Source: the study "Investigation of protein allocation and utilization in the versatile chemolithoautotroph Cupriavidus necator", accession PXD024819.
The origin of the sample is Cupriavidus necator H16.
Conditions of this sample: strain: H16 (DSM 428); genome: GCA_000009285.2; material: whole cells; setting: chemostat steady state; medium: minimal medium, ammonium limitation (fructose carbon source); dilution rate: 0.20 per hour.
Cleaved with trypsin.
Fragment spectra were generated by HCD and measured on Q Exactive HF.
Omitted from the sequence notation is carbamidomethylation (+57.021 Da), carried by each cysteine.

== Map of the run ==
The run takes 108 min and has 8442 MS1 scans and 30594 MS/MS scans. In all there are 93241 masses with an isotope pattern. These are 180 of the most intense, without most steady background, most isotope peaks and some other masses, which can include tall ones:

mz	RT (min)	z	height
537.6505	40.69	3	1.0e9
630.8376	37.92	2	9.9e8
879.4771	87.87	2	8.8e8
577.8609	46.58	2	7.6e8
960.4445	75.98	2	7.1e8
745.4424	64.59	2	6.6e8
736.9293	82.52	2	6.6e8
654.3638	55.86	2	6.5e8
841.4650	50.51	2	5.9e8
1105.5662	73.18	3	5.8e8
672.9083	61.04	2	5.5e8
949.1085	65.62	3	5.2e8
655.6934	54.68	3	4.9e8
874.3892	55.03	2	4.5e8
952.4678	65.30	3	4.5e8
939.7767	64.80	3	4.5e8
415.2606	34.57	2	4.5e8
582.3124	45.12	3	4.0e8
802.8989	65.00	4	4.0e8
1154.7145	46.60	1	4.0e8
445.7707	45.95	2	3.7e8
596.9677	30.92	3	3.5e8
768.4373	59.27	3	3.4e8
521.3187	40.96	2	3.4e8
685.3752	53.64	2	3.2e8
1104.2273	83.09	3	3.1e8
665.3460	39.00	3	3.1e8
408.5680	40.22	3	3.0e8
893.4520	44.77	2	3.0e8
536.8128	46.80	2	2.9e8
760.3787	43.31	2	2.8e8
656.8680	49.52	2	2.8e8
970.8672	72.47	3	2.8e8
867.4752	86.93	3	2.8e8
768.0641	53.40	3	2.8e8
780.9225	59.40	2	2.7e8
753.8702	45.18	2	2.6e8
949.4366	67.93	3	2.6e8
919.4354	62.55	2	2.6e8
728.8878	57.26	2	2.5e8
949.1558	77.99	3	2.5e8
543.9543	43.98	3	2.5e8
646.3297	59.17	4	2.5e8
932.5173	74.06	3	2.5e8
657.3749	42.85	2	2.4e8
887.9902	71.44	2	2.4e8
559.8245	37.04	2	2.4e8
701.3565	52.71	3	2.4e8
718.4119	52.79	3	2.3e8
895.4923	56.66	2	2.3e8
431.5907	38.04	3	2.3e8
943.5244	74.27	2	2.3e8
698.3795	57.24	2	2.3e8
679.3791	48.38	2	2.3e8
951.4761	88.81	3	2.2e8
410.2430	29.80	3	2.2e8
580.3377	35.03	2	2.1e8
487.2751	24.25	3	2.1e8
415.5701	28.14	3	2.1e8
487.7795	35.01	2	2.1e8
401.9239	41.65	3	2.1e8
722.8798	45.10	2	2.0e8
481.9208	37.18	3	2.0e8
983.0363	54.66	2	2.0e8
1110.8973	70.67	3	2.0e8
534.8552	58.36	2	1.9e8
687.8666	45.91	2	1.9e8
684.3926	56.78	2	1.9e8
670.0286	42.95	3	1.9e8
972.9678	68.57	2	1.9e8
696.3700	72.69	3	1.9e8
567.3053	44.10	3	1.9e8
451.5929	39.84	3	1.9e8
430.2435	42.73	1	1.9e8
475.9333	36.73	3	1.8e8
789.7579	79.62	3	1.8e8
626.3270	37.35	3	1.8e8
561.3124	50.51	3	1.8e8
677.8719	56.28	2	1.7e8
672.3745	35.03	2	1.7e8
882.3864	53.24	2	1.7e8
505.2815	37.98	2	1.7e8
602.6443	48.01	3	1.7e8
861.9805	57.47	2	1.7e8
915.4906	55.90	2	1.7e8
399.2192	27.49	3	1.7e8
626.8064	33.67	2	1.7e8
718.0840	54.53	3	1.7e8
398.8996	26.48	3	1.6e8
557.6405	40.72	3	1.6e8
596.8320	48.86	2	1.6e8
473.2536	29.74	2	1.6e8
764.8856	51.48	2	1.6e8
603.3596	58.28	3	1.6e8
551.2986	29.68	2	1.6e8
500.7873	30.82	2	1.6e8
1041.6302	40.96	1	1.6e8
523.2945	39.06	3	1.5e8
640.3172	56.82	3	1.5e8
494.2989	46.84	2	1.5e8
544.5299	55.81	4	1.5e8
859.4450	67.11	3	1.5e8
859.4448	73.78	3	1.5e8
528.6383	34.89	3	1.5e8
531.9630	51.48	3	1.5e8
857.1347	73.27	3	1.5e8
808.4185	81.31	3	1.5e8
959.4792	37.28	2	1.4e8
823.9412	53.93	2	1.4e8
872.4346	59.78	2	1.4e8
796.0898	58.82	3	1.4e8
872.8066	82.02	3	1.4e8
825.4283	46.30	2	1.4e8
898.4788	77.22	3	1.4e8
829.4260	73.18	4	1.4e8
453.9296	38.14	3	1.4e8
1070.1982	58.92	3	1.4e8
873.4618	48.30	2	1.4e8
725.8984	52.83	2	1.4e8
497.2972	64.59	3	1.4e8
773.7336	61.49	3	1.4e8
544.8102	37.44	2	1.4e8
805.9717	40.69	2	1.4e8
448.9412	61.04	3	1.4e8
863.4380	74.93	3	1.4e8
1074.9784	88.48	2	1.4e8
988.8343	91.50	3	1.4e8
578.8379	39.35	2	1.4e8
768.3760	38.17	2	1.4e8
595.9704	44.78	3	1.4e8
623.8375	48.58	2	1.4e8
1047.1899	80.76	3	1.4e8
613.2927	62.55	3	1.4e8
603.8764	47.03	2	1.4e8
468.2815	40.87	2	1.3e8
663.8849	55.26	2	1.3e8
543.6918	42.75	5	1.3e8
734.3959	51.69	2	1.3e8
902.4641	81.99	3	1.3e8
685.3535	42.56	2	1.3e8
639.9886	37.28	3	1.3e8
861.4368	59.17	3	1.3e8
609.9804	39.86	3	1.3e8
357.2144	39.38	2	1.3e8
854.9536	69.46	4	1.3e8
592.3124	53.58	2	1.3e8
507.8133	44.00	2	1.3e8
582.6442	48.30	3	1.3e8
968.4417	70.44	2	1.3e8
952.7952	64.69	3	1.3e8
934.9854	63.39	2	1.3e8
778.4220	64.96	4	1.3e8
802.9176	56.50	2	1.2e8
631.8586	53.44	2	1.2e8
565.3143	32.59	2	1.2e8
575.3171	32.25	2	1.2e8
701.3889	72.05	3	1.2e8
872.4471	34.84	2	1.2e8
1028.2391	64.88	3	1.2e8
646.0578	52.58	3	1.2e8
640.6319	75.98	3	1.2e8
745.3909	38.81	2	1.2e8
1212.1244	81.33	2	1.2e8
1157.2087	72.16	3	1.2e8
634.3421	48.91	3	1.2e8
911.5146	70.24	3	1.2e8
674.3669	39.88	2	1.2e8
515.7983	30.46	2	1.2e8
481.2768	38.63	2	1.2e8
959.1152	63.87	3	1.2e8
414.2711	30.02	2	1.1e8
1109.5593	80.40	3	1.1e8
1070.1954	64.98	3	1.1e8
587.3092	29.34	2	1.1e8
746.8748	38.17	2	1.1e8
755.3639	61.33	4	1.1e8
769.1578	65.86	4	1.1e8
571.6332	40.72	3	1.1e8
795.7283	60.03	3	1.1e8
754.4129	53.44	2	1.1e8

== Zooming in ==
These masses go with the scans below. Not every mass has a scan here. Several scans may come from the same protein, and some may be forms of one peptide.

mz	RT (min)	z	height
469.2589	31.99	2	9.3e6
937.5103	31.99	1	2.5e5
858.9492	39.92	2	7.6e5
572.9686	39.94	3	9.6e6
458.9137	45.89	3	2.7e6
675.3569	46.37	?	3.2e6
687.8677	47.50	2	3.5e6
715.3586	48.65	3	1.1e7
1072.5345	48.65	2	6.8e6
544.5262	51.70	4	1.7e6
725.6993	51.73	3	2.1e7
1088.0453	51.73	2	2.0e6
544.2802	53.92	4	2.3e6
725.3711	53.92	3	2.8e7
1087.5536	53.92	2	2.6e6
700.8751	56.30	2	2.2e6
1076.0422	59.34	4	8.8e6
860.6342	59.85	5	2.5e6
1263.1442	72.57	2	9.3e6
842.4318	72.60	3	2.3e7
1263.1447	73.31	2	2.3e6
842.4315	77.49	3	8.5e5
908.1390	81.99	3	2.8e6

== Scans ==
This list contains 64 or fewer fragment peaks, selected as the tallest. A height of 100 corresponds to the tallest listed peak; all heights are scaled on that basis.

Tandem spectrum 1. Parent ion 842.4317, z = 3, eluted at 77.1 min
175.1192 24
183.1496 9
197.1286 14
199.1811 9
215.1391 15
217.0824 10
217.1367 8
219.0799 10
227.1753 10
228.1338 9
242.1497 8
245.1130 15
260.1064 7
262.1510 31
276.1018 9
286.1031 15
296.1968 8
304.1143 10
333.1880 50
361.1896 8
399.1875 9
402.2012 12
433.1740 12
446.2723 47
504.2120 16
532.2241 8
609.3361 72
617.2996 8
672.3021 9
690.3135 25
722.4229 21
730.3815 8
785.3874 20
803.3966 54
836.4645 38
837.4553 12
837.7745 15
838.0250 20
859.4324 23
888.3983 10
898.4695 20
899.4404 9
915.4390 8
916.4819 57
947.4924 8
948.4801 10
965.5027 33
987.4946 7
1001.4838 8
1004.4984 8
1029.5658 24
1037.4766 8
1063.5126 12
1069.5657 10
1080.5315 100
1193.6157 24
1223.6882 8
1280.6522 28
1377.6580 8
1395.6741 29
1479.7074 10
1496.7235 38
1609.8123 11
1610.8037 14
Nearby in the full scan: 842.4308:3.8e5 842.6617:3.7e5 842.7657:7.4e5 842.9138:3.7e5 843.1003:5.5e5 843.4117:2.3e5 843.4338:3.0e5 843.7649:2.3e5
Ions assigned: y1 +R = 175.1192; y2 +S = 262.1510; y3 +A = 333.1880; y4 +L = 446.2723; y5 +Y = 609.3361; y6 +L = 722.4229; y7 +N = 836.4645; y8 +E = 965.5027; y9 +D = 1080.5315; y10 +L = 1193.6157; y11 +S = 1280.6522; y12 +D = 1395.6741; y13 +T = 1496.7235; y14 +I = 1609.8123; b2 +AM[Oxidation] = 219.0799; b3 +G = 276.1018; b5 +LD = 504.2120; b7 +SV = 690.3135; b8 +L = 803.3966; b9 +I = 916.4819; b10 +I = 1029.5658; y8-H2O = 947.4924; y8-NH3 = 948.4801; y9-NH3 = 1063.5126; y12-H2O = 1377.6580; y13-NH3 = 1479.7074; b7-H2O = 672.3021; b8-H2O = 785.3874; b9-H2O = 898.4695; int(IT-H2O) = 197.1286; int(LI-CO) = 199.1811; int(IT) = 215.1391; int(TD) = 217.0824; int(LI) = 227.1753; int(NL) = 228.1338; int(TDS-H2O) = 286.1031; int(TDS) = 304.1143; int(M[Oxidation]GLD) = 433.1740; y14 13C = 1610.8037
Interpretation: AM[Oxidation]GLDSVLIITDSLDENLYLASR
ID confidence: 0.99

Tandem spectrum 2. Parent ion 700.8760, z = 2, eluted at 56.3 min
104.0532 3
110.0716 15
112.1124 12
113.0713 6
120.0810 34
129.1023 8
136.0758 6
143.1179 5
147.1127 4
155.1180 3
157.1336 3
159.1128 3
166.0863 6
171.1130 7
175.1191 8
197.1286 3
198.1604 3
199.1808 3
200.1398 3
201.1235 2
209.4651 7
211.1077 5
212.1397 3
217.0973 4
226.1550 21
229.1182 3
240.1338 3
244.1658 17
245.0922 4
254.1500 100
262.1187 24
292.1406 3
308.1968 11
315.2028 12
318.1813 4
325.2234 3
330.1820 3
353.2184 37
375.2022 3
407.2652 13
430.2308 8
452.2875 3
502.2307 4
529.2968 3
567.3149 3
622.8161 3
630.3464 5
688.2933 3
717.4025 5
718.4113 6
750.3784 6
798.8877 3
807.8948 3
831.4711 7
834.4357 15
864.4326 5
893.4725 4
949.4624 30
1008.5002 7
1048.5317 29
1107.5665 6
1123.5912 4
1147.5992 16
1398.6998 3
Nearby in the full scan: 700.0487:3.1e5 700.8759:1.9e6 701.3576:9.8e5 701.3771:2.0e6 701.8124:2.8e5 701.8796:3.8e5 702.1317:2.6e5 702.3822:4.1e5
Ions assigned: y1 +K = 147.1127; y2 +P = 244.1658; y3 +A = 315.2028; y4 +D = 430.2308; y5 +V = 529.2968; y6 +T = 630.3464; y8 +GF = 834.4357; y9 +D = 949.4624; y10 +V = 1048.5317; y11 +V = 1147.5992; b2 +[Delta:H(2)C(2)]-IN = 254.1500; b3 +V = 353.2184; b4 +V = 452.2875; b5 +D = 567.3149; y1-H2O = 129.1023; y12-NH3 2+ = 622.8161; a1 = 112.1124; a2 = 226.1550; a3 = 325.2234; int(TV) = 201.1235; imm(F) = 120.0810
Interpretation: [Delta:H(2)C(2)]-INVVDGFTVDAPK
ID confidence: 0.90

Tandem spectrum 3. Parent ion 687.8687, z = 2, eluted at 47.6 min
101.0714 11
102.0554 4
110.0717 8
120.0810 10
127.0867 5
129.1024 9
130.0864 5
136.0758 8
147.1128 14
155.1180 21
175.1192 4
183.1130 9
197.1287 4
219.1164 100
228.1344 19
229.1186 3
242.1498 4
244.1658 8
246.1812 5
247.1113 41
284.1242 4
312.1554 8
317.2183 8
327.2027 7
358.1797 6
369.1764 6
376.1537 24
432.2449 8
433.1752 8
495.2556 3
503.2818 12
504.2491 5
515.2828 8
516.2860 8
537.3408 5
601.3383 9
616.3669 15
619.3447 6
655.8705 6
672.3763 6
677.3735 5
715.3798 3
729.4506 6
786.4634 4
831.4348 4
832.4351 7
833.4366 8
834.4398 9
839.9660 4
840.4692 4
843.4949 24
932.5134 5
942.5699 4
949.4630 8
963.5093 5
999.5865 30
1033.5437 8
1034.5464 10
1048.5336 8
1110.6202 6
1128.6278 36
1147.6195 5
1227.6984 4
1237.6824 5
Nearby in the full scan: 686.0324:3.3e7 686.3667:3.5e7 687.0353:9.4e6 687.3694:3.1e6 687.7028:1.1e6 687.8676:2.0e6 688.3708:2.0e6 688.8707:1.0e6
Against scan 2, the neutral mass is about 26.01 Da lighter. Shared peaks include scan 2's y1, y2, y8, y9 and y10. Moved by the same mass: that scan's b2 to 228.1344, b3 to 327.2027.
Ions assigned: y1 +K = 147.1128; y2 +P = 244.1658; y8 = 834.4398; y9 +D = 949.4630; y10 +V = 1048.5336; b2 +IN = 228.1344; b3 +V = 327.2027; y1-H2O = 129.1024; y1-NH3 = 130.0864; imm(F) = 120.0810
Interpretation: INVVDGFTVDAPK
ID confidence: 0.90

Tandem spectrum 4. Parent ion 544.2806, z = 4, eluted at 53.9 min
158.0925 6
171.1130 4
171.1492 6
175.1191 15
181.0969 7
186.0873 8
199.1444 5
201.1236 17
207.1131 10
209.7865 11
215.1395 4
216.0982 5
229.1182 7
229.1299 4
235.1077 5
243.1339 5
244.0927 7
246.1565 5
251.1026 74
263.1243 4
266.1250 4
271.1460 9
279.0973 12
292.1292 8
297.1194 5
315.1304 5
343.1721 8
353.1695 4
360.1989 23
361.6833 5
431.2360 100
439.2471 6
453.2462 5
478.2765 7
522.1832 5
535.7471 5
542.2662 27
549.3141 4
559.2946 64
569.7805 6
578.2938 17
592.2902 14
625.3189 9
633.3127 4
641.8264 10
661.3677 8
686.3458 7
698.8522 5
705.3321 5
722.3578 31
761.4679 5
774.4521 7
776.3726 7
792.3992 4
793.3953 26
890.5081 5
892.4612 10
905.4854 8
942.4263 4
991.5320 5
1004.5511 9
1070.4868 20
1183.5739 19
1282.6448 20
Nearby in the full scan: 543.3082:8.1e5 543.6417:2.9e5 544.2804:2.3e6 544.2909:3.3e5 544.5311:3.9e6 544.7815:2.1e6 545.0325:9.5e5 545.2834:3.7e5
Ions assigned: y1 +R = 175.1191; y2 +A = 246.1565; y3 +N = 360.1989; y4 +A = 431.2360; y5 +Q = 559.2946; y6 +Y = 722.3578; y6 2+ = 361.6833; y7 +A = 793.3953; y8 +V = 892.4612; y9 +V = 991.5320; b2 +DY = 279.0973; b4 +NE = 522.1832; b8 = 942.4263; b9 +Q = 1070.4868; b9 2+ = 535.7471; b10 +I = 1183.5739; b10 2+ = 592.2902; b11 +V = 1282.6448; b11 2+ = 641.8264; y1-NH3 = 158.0925; y2-NH3 = 229.1299; y3-NH3 = 343.1721; y5-NH3 = 542.2662; y6-NH3 = 705.3321; y6-NH3 2+ = 353.1695; y7-NH3 = 776.3726; b11-NH3 2+ = 633.3127; a2 = 251.1026; int(VA) = 171.1130; int(VV-CO) = 171.1492; int(AN) = 186.0873; int(VV) = 199.1444; int(AY-CO) = 207.1131; int(NE-CO) = 216.0982; int(AY) = 235.1077; int(NE) = 244.0927; int(HQ) = 266.1250; int(YQ) = 292.1292; int(NEA-H2O) = 297.1194; int(NEA) = 315.1304; int(LVHQ) = 478.2765
Interpretation: DYNEALVHQIVVAYQANAR
ID confidence: 0.99

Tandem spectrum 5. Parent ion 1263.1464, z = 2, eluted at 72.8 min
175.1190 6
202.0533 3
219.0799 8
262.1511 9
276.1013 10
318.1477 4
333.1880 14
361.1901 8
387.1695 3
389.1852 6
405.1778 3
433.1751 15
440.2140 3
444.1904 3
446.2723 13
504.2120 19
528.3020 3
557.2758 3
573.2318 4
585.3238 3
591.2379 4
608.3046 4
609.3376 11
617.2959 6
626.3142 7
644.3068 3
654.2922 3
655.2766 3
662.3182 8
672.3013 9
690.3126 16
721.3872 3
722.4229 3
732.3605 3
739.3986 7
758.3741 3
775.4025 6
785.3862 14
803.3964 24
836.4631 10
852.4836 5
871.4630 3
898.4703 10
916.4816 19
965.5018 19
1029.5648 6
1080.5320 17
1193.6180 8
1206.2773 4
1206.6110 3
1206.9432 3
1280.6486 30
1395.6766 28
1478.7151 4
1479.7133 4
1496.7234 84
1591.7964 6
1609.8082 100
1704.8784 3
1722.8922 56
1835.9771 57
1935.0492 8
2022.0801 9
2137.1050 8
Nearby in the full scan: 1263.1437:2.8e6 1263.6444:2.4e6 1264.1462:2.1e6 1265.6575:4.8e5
Same neutral mass as scan 1, in a different charge state, but 4 min earlier. Recurring here: scan 1's y7, y8, y9, y10, y11, y12, y13 and y14.
Ions assigned: y1 +R = 175.1190; y2 +S = 262.1511; y3 +A = 333.1880; y4 +L = 446.2723; y5 +Y = 609.3376; y6 +L = 722.4229; y7 +N = 836.4631; y8 +E = 965.5018; y9 +D = 1080.5320; y10 +L = 1193.6180; y11 +S = 1280.6486; y12 +D = 1395.6766; y13 +T = 1496.7234; y14 +I = 1609.8082; y15 +I = 1722.8922; y16 +L = 1835.9771; y17 +V = 1935.0492; y18 +S = 2022.0801; y19 +D = 2137.1050; b2 +AM[Oxidation] = 219.0799; b3 +G = 276.1013; b4 +L = 389.1852; b5 +D = 504.2120; b7 +SV = 690.3126; b8 +L = 803.3964; b9 +I = 916.4816; b10 +I = 1029.5648; y13-H2O = 1478.7151; y14-H2O = 1591.7964; y15-H2O = 1704.8784; b5-CH4SO = 440.2140; b6-H2O = 573.2318; b7-CH4SO = 626.3142; b7-H2O = 672.3013; b8-CH4SO = 739.3986; b8-H2O = 785.3862; b9-CH4SO = 852.4836; b9-H2O = 898.4703; a4 = 361.1901; a7 = 662.3182; a8 = 775.4025; int(M[Oxidation]GL) = 318.1477; int(M[Oxidation]GLD) = 433.1751; y13-H2O 13C = 1479.7133
Interpretation: AM[Oxidation]GLDSVLIITDSLDENLYLASR
ID confidence: 0.99

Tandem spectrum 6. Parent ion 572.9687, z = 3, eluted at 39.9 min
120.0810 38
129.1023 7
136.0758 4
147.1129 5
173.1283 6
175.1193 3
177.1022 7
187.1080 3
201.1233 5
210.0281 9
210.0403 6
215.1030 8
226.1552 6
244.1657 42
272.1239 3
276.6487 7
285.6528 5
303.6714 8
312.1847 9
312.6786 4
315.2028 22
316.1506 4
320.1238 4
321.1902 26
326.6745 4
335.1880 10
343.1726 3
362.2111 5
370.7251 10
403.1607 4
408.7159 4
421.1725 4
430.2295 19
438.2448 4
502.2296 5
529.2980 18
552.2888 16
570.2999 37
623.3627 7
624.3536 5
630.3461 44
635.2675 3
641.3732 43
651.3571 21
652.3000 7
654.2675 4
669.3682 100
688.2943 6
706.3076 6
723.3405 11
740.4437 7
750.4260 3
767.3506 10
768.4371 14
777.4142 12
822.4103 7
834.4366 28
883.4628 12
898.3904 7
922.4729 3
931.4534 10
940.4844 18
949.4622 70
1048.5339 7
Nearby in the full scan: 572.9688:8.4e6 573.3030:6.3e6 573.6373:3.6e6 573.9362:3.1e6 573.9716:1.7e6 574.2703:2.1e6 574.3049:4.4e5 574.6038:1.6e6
Relative to scan 3, the neutral mass is about 342.16 Da heavier. Shared peaks include scan 3's y1, y2, y8, y9 and y10. Moved by the same mass: scan 3's b2 to 570.2999 (b5 here), b3 to 669.3682 (b6 here).
Ions assigned: y1 +K = 147.1129; y2 +P = 244.1657; y3 +A = 315.2028; y4 +D = 430.2295; y5 +V = 529.2980; y6 +T = 630.3461; y7 +F = 777.4142; y8 +G = 834.4366; y9 +D = 949.4622; y10 +V = 1048.5339; b3 +EGR = 343.1726; b5 +IN = 570.2999; b5 2+ = 285.6528; b6 +V = 669.3682; b6 2+ = 335.1880; b7 +V = 768.4371; b8 +D = 883.4628; b9 +G = 940.4844; y1-H2O = 129.1023; y2-H2O = 226.1552; y8-H2O 2+ = 408.7159; y9-H2O = 931.4534; b4-H2O = 438.2448; b5-H2O = 552.2888; b5-H2O 2+ = 276.6487; b6-H2O = 651.3571; b6-NH3 2+ = 326.6745; b7-H2O = 750.4260; b9-H2O = 922.4729; a6 = 641.3732; a7 = 740.4437; int(TV-CO) = 173.1283; int(VD-CO) = 187.1080; int(TV) = 201.1233; int(VD) = 215.1030; int(VDG) = 272.1239; int(TVD) = 316.1506; int(DGF) = 320.1238; int(DGFT) = 421.1725; imm(F) = 120.0810
Interpretation: EGRINVVDGFTVDAPK
ID confidence: 0.99
Likely co-fragmented peptide: GCHLDALMVANAYER (3+, m/z 573.94): y1 = 175.1193; b6 = 654.2675; y6 = 723.3405; b7 = 767.3506; y7 = 822.4103; b8 = 898.3904

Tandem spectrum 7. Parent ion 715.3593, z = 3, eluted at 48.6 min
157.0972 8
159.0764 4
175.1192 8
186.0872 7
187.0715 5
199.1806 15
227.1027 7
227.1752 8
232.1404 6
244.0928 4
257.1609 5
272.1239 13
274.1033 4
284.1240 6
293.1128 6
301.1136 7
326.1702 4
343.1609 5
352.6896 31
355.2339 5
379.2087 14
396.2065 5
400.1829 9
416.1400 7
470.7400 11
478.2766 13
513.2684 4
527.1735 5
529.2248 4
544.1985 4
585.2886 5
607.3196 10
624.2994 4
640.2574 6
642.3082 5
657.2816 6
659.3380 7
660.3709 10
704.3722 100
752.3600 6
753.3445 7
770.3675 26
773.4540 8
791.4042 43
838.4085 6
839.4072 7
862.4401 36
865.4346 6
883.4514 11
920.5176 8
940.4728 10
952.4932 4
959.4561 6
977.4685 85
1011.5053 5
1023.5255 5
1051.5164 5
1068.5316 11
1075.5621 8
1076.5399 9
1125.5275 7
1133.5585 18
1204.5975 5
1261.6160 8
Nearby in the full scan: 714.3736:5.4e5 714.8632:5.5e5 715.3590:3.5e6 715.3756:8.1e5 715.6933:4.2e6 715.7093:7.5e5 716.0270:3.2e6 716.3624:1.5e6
Ions assigned: y1 +R = 175.1192; y2 +G = 232.1404; y3 +F = 379.2087; y4 +V = 478.2766; y5 +E = 607.3196; y6 +P = 704.3722; y6 2+ = 352.6896; y7 +S = 791.4042; y7 2+ = 396.2065; y8 +A = 862.4401; y9 +D = 977.4685; y10 +V = 1076.5399; y11 +G = 1133.5585; y12 +A = 1204.5975; y13 +G = 1261.6160; y19 2+ = 959.4561; b2 +LL = 227.1752; b3 +Q = 355.2339; b5 +DN[Deamidated] = 585.2886; b6 +G = 642.3082; b7 +Q = 770.3675; b8 +I = 883.4514; b9 +G = 940.4728; b10 +A = 1011.5053; b11 +G = 1068.5316; b6-H2O = 624.2994; b7-H2O = 752.3600; b7-NH3 = 753.3445; b8-H2O = 865.4346; a2 = 199.1806; int(GV) = 157.0972; int(AS) = 159.0764; int(GQ) = 186.0872; int(DA) = 187.0715; int(PE) = 227.1027; int(QD) = 244.0928; int(GVD) = 272.1239; int(DAS) = 274.1033; int(N[Deamidated]GQ) = 301.1136; int(PEV) = 326.1702; int(AGVD) = 343.1609; int(QDN[Deamidated]G) = 416.1400
Interpretation: LLQDN[Deamidated]GQIGAGVDASPEVFGR
ID confidence: 0.98

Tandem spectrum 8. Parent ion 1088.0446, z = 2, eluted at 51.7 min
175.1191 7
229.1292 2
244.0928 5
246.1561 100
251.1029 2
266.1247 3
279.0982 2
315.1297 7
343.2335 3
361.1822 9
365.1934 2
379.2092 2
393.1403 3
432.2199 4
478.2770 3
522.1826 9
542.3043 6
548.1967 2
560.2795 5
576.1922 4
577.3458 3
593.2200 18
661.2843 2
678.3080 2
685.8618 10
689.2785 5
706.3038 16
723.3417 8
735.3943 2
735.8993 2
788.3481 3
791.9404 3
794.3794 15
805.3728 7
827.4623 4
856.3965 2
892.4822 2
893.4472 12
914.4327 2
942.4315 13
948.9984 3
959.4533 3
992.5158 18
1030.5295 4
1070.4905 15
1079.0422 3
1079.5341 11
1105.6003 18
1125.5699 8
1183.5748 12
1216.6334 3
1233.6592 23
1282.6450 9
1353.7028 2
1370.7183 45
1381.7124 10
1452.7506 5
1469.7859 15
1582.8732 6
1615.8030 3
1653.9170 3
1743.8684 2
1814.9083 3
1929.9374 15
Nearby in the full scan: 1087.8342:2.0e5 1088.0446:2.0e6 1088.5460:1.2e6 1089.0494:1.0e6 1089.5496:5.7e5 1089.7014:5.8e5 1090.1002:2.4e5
Against scan 4, the neutral mass is about 0.98 Da heavier. Recurring here: that scan's b2, b4, b8, b9, b10, b11, y1 and y2. Moved by the same mass: scan 4's y3 to 361.1822, y4 to 432.2199, y5 to 560.2795, y6 to 723.3417, y7 to 794.3794.
Ions assigned: y1 +R = 175.1191; y2 +A = 246.1561; y3 +N[Deamidated] = 361.1822; y4 +A = 432.2199; y5 +Q = 560.2795; y6 +Y = 723.3417; y7 +A = 794.3794; y8 +V = 893.4472; y9 +V = 992.5158; y10 +I = 1105.6003; y11 +Q = 1233.6592; y12 +H = 1370.7183; y12 2+ = 685.8618; y13 +V = 1469.7859; y13 2+ = 735.3943; y14 +L = 1582.8732; y14 2+ = 791.9404; y15 +A = 1653.9170; y15 2+ = 827.4623; y17 2+ +NE = 948.9984; y18 2+ +Y = 1030.5295; b2 +DY = 279.0982; b3 +N = 393.1403; b4 +E = 522.1826; b5 +A = 593.2200; b6 +L = 706.3038; b7 +V = 805.3728; b8 +H = 942.4315; b9 +Q = 1070.4905; b10 +I = 1183.5748; b11 +V = 1282.6450; b12 +V = 1381.7124; b13 +A = 1452.7506; b14 +Y = 1615.8030; b15 +Q = 1743.8684; b16 +A = 1814.9083; b17 +N[Deamidated] = 1929.9374; y2-NH3 = 229.1292; y11-NH3 = 1216.6334; y12-NH3 = 1353.7028; b5-NH3 = 576.1922; b6-NH3 = 689.2785; b7-NH3 = 788.3481; a2 = 251.1029; a6 = 678.3080; a8 = 914.4327; parent-H2O 2+ = 1079.0422; parent-NH3 2+ = 1079.5341; int(NE) = 244.0928; int(HQ) = 266.1247; int(NEA) = 315.1297; int(VHQ) = 365.1934; int(HQI) = 379.2092; int(LVHQ) = 478.2770; y13 2+ 13C = 735.8993
Interpretation: DYNEALVHQIVVAYQAN[Deamidated]AR
ID confidence: 0.99

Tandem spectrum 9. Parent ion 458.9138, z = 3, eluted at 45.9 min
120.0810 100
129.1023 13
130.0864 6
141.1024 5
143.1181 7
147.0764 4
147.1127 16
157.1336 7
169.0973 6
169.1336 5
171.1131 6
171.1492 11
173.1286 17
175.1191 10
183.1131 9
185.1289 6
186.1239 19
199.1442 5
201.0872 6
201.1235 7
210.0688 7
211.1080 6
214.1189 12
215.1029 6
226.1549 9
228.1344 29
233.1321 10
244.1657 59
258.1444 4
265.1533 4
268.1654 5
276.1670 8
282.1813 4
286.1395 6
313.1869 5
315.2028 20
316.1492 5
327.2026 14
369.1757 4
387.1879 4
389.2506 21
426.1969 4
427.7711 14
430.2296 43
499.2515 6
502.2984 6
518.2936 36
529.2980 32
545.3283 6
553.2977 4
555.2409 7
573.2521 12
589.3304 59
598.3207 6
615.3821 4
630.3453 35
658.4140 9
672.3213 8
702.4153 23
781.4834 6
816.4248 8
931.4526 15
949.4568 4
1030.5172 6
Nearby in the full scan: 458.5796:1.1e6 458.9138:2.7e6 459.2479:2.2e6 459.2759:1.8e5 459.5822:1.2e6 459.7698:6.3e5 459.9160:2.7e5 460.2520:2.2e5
The same neutral mass as scan 3, in a different charge state, but 2 min earlier. Recurring here: scan 3's b2, b3, y1, y2 and y9.
Ions assigned: y1 +K = 147.1127; y2 +P = 244.1657; y3 +A = 315.2028; y4 +D = 430.2296; y5 +V = 529.2980; y5 2+ = 265.1533; y6 +T = 630.3453; y9 +DGF = 949.4568; b2 +IN = 228.1344; b3 +V = 327.2026; b6 +VDG = 598.3207; y1-H2O = 129.1023; y1-NH3 = 130.0864; y2-H2O = 226.1549; y8-H2O = 816.4248; y9-H2O = 931.4526; y10-H2O = 1030.5172; b2-NH3 = 211.1080; int(AP-CO) = 141.1024; int(AP) = 169.0973; int(VV-CO) = 171.1492; int(TV-CO) = 173.1286; int(TV-H2O) = 183.1131; int(NV-CO) = 186.1239; int(VV) = 199.1442; int(TV) = 201.1235; int(NV) = 214.1189; int(VD) = 215.1029; int(VDA) = 286.1395; int(NVV) = 313.1869; int(TVD) = 316.1492; int(TVDA) = 387.1879; imm(F) = 120.0810
Interpretation: INVVDGFTVDAPK
ID confidence: 0.99

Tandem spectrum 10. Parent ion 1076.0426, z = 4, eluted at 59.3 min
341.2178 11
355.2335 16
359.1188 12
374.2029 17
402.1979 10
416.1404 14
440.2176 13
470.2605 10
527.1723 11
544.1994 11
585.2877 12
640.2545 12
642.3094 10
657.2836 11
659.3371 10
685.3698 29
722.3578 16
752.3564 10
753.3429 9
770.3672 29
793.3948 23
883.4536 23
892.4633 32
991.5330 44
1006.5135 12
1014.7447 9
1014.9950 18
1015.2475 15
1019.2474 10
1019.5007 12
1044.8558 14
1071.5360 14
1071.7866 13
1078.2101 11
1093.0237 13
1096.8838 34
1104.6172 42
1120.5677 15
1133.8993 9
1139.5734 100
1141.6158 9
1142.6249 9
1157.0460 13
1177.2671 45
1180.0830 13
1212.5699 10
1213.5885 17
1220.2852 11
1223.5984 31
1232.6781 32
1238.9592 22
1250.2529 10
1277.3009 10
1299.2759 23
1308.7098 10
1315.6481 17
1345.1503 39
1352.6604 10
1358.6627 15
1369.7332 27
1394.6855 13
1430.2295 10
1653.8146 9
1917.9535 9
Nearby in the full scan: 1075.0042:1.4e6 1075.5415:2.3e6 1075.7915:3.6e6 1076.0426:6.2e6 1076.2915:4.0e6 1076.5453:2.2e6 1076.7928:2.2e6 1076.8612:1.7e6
Ions assigned: y6 = 722.3578; y7 +A = 793.3948; y8 +V = 892.4633; y9 +V = 991.5330; y10 +I = 1104.6172; y11 +Q = 1232.6781; y12 +H = 1369.7332; y12 2+ = 685.3698; y25 2+ = 1430.2295; y27 3+ +AS = 1006.5135; y28 3+ +D = 1044.8558; y30 3+ +GV = 1096.8838; y31 3+ +A = 1120.5677; y32 3+ +G = 1139.5734; y33 3+ +I = 1177.2671; y35 3+ +GQ = 1238.9592; y36 3+ +N[Deamidated] = 1277.3009; y37 3+ +D = 1315.6481; b3 +LLQ = 355.2335; b4 +D = 470.2605; b5 +N[Deamidated] = 585.2877; b6 +G = 642.3094; b7 +Q = 770.3672; b8 +I = 883.4536; b7-H2O = 752.3564; b7-NH3 = 753.3429; int(QIV) = 341.2178; int(QDN[Deamidated]) = 359.1188; int(QDN[Deamidated]G) = 416.1404
Interpretation: LLQDN[Deamidated]GQIGAGVDASPEVFGRDYNEALVHQIVVAYQANAR selected as M+2
ID confidence: 0.90

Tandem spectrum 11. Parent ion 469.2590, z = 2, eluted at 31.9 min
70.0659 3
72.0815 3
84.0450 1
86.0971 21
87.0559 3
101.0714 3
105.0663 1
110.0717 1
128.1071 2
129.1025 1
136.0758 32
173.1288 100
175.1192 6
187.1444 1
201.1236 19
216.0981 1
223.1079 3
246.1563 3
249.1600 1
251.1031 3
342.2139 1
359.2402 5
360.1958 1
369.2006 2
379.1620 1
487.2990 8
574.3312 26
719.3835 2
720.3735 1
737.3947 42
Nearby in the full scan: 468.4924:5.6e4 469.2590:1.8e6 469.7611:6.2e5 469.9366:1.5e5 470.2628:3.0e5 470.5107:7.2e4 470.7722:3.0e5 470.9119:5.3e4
Ions assigned: y1 +R = 175.1192; y2 +A = 246.1563; y3 +L = 359.2402; y4 +Q = 487.2990; y5 +S = 574.3312; y6 +Y = 737.3947; y6 2+ = 369.2006; b2 +SI = 201.1236; y3-NH3 = 342.2139; y6-H2O = 719.3835; y6-NH3 = 720.3735; y6-H2O 2+ = 360.1958; a2 = 173.1288; int(SQ) = 216.0981; int(YS-CO) = 223.1079; int(YS) = 251.1031; int(YSQ) = 379.1620; imm(Q-NH3) = 84.0450; imm(L/I) = 86.0971; imm(Q) = 101.0714; imm(Y) = 136.0758
Interpretation: SIYSQLAR
ID confidence: 0.99

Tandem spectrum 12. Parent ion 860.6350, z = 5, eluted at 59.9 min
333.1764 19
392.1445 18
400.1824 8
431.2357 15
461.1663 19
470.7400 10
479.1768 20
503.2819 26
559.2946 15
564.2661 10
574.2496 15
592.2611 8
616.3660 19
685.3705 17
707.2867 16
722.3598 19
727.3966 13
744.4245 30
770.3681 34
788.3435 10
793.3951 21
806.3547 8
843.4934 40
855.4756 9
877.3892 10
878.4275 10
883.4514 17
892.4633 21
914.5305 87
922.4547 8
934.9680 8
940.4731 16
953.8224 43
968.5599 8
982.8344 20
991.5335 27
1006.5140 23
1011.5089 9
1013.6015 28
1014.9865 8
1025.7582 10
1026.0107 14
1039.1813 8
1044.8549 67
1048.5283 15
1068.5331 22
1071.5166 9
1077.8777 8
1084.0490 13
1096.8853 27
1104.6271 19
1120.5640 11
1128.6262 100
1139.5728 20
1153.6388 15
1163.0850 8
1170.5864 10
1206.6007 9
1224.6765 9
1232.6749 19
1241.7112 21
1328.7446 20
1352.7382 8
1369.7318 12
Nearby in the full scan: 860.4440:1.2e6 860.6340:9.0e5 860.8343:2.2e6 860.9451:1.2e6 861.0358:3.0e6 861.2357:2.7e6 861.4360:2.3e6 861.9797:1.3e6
Against scan 7, the neutral mass is about 2155.08 Da heavier. The peaks in common include scan 7's b7, b8, b9, b10 and b11.
Ions assigned: y4 = 431.2357; y5 +Q = 559.2946; y6 +Y = 722.3598; y7 +A = 793.3951; y8 +V = 892.4633; y9 +V = 991.5335; y11 +QI = 1232.6749; y12 +H = 1369.7318; y12 2+ = 685.3705; y25 3+ = 953.8224; y26 3+ +S = 982.8344; y27 3+ +A = 1006.5140; y28 3+ +D = 1044.8549; y29 3+ +V = 1077.8777; y30 3+ +G = 1096.8853; y31 3+ +A = 1120.5640; y32 3+ +G = 1139.5728; b7 = 770.3681; b8 +I = 883.4514; b9 +G = 940.4731; b10 +A = 1011.5089; b11 +G = 1068.5331; b9-H2O = 922.4547
Interpretation: LLQDN[Deamidated]GQIGAGVDASPEVFGRDYNEALVHQIVVAYQANAR
ID confidence: 0.80

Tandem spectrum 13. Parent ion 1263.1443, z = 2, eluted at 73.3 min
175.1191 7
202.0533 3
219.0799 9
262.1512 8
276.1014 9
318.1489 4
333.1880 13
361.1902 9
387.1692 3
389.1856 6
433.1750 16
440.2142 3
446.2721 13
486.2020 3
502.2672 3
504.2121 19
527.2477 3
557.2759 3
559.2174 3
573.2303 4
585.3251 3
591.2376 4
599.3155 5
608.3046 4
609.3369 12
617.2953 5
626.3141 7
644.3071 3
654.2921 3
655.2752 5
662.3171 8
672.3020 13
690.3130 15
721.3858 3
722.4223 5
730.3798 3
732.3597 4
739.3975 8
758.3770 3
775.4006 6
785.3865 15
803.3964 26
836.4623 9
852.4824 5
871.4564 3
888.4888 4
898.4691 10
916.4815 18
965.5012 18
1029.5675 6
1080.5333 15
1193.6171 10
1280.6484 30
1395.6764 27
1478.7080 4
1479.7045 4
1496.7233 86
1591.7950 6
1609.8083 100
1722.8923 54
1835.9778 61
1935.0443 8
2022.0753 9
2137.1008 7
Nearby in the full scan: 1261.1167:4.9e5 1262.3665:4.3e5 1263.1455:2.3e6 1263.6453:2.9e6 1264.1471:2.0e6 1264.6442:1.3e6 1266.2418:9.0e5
The same neutral mass as scan 1, at another charge, but 4 min earlier. Recurring here: that scan's y7, y8, y9, y10, y11, y12, y13 and y14.
Ions assigned: y1 +R = 175.1191; y2 +S = 262.1512; y3 +A = 333.1880; y4 +L = 446.2721; y5 +Y = 609.3369; y6 +L = 722.4223; y7 +N = 836.4623; y8 +E = 965.5012; y9 +D = 1080.5333; y10 +L = 1193.6171; y11 +S = 1280.6484; y12 +D = 1395.6764; y13 +T = 1496.7233; y14 +I = 1609.8083; y15 +I = 1722.8923; y16 +L = 1835.9778; y17 +V = 1935.0443; y18 +S = 2022.0753; y19 +D = 2137.1008; b2 +AM[Oxidation] = 219.0799; b3 +G = 276.1014; b4 +L = 389.1856; b5 +D = 504.2121; b7 +SV = 690.3130; b8 +L = 803.3964; b9 +I = 916.4815; b10 +I = 1029.5675; y13-H2O = 1478.7080; y13-NH3 = 1479.7045; y14-H2O = 1591.7950; b5-CH4SO = 440.2142; b5-H2O = 486.2020; b6-CH4SO = 527.2477; b6-H2O = 573.2303; b7-CH4SO = 626.3141; b7-H2O = 672.3020; b8-CH4SO = 739.3975; b8-H2O = 785.3865; b9-CH4SO = 852.4824; b9-H2O = 898.4691; a4 = 361.1902; a7 = 662.3171; a8 = 775.4006; a9 = 888.4888; int(M[Oxidation]GL) = 318.1489; int(M[Oxidation]GLD) = 433.1750
Interpretation: AM[Oxidation]GLDSVLIITDSLDENLYLASR
ID confidence: 0.99

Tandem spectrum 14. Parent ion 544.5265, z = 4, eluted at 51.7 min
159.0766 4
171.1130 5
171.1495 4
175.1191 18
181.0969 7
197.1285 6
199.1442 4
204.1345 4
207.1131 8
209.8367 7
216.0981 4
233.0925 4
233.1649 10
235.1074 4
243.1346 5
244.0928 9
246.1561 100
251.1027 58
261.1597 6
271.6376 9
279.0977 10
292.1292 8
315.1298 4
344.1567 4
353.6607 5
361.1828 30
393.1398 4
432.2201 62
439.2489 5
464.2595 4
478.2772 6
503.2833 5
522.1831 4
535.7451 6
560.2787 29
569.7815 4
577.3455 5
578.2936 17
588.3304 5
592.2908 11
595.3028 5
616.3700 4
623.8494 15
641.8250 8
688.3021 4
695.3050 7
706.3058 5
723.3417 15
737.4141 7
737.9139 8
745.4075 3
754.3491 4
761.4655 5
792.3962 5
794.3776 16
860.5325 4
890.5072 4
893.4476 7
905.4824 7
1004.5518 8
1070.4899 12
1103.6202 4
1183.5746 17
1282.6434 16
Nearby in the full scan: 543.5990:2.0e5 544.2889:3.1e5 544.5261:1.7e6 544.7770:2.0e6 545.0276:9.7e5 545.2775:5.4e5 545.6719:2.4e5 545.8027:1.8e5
Same neutral mass as scan 8, in a different charge state and at about the same time. The peaks in common include that scan's y1, y2, y3, y4, y5, y6, y7 and y8.
Ions assigned: y1 +R = 175.1191; y2 +A = 246.1561; y3 +N[Deamidated] = 361.1828; y3 2+ = 181.0969; y4 +A = 432.2201; y5 +Q = 560.2787; y6 +Y = 723.3417; y7 +A = 794.3776; y8 +V = 893.4476; b2 +DY = 279.0977; b3 +N = 393.1398; b4 +E = 522.1831; b6 +AL = 706.3058; b9 +VHQ = 1070.4899; b9 2+ = 535.7451; b10 +I = 1183.5746; b10 2+ = 592.2908; b11 +V = 1282.6434; b11 2+ = 641.8250; y3-NH3 = 344.1567; y6-NH3 2+ = 353.6607; a2 = 251.1027; int(VA) = 171.1130; int(VV-CO) = 171.1495; int(VV) = 199.1442; int(AY-CO) = 207.1131; int(NE-CO) = 216.0981; int(AY) = 235.1074; int(NE) = 244.0928; int(YQ) = 292.1292; int(NEA) = 315.1298; int(LVHQ) = 478.2772
Interpretation: DYNEALVHQIVVAYQAN[Deamidated]AR
ID confidence: 0.99

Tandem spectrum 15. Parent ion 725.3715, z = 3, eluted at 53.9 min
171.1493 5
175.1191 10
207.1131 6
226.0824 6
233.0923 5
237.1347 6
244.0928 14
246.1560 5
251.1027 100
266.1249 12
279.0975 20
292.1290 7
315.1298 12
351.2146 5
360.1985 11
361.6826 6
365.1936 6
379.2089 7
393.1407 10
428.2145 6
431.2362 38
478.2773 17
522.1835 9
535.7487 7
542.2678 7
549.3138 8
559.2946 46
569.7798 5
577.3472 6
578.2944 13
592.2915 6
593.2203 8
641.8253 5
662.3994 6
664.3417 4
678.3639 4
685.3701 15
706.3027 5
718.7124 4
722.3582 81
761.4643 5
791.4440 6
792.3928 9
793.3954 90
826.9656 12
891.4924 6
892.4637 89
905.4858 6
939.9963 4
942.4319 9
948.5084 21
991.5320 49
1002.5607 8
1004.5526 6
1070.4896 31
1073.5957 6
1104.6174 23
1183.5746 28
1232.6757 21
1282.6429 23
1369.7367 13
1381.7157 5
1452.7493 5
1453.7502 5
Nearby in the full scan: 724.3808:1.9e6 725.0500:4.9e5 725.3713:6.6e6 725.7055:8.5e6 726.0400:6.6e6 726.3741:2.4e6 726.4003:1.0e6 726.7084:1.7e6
Same neutral mass as scan 4, in a different charge state and at about the same time. Recurring here: scan 4's y3, y4, y5, y6, y6 2+, y7, y8 and y9.
Ions assigned: y1 +R = 175.1191; y2 +A = 246.1560; y3 +N = 360.1985; y4 +A = 431.2362; y5 +Q = 559.2946; y6 +Y = 722.3582; y6 2+ = 361.6826; y7 +A = 793.3954; y8 +V = 892.4637; y9 +V = 991.5320; y10 +I = 1104.6174; y11 +Q = 1232.6757; y12 +H = 1369.7367; y12 2+ = 685.3701; y14 2+ +LV = 791.4440; y15 2+ +A = 826.9656; y16 2+ +E = 891.4924; y17 2+ +N = 948.5084; b2 +DY = 279.0975; b3 +N = 393.1407; b4 +E = 522.1835; b5 +A = 593.2203; b6 +L = 706.3027; b8 +VH = 942.4319; b9 +Q = 1070.4896; b9 2+ = 535.7487; b10 +I = 1183.5746; b10 2+ = 592.2915; b11 +V = 1282.6429; b11 2+ = 641.8253; b12 +V = 1381.7157; b13 +A = 1452.7493; y5-NH3 = 542.2678; y17-NH3 2+ = 939.9963; a2 = 251.1027; int(NE-H2O) = 226.0824; int(VH) = 237.1347; int(NE) = 244.0928; int(HQ) = 266.1249; int(YQ) = 292.1290; int(NEA) = 315.1298; int(VHQ) = 365.1936; int(HQI) = 379.2089; int(NEAL) = 428.2145; int(LVHQ) = 478.2773; b13 13C = 1453.7502
Interpretation: DYNEALVHQIVVAYQANAR
ID confidence: 0.99

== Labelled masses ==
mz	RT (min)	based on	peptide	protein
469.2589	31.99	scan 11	SIYSQLAR	rplD
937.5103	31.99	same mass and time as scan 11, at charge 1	SIYSQLAR	rplD
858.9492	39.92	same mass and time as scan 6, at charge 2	EGRINVVDGFTVDAPK	rplD
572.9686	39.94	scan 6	EGRINVVDGFTVDAPK	rplD
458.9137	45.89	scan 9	INVVDGFTVDAPK	rplD
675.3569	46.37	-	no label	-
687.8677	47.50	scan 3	INVVDGFTVDAPK	rplD
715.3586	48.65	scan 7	LLQDN[Deamidated]GQIGAGVDASPEVFGR	rplD
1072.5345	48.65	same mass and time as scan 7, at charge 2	LLQDN[Deamidated]GQIGAGVDASPEVFGR	rplD
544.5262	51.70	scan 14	DYNEALVHQIVVAYQAN[Deamidated]AR	rplD
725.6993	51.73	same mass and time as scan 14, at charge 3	DYNEALVHQIVVAYQAN[Deamidated]AR	rplD
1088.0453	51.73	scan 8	DYNEALVHQIVVAYQAN[Deamidated]AR	rplD
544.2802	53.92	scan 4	DYNEALVHQIVVAYQANAR	rplD
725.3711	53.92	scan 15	DYNEALVHQIVVAYQANAR	rplD
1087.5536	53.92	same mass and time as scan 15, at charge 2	DYNEALVHQIVVAYQANAR	rplD
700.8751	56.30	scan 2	[Delta:H(2)C(2)]-INVVDGFTVDAPK	rplD
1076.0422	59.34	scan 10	LLQDN[Deamidated]GQIGAGVDASPEVFGRDYNEALVHQIVVAYQANAR selected as M+2	rplD
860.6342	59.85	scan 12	LLQDN[Deamidated]GQIGAGVDASPEVFGRDYNEALVHQIVVAYQANAR (uncertain)	rplD, if the peptide is right
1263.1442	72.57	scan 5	AM[Oxidation]GLDSVLIITDSLDENLYLASR	rplD
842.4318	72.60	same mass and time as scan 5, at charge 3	AM[Oxidation]GLDSVLIITDSLDENLYLASR	rplD
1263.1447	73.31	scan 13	AM[Oxidation]GLDSVLIITDSLDENLYLASR	rplD
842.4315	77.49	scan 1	AM[Oxidation]GLDSVLIITDSLDENLYLASR	rplD
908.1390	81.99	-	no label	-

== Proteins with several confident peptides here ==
- Scans 1, 2, 3, 4, 5, 6, 7, 8, 9, 10, 11, 13, 14 and 15: 7 peptides of Large ribosomal subunit protein uL4 (rplD, Q0K620). These scans cover residues 5-44, 112-135 and 145-167 of its 206 residues. Scan 12 may belong here too.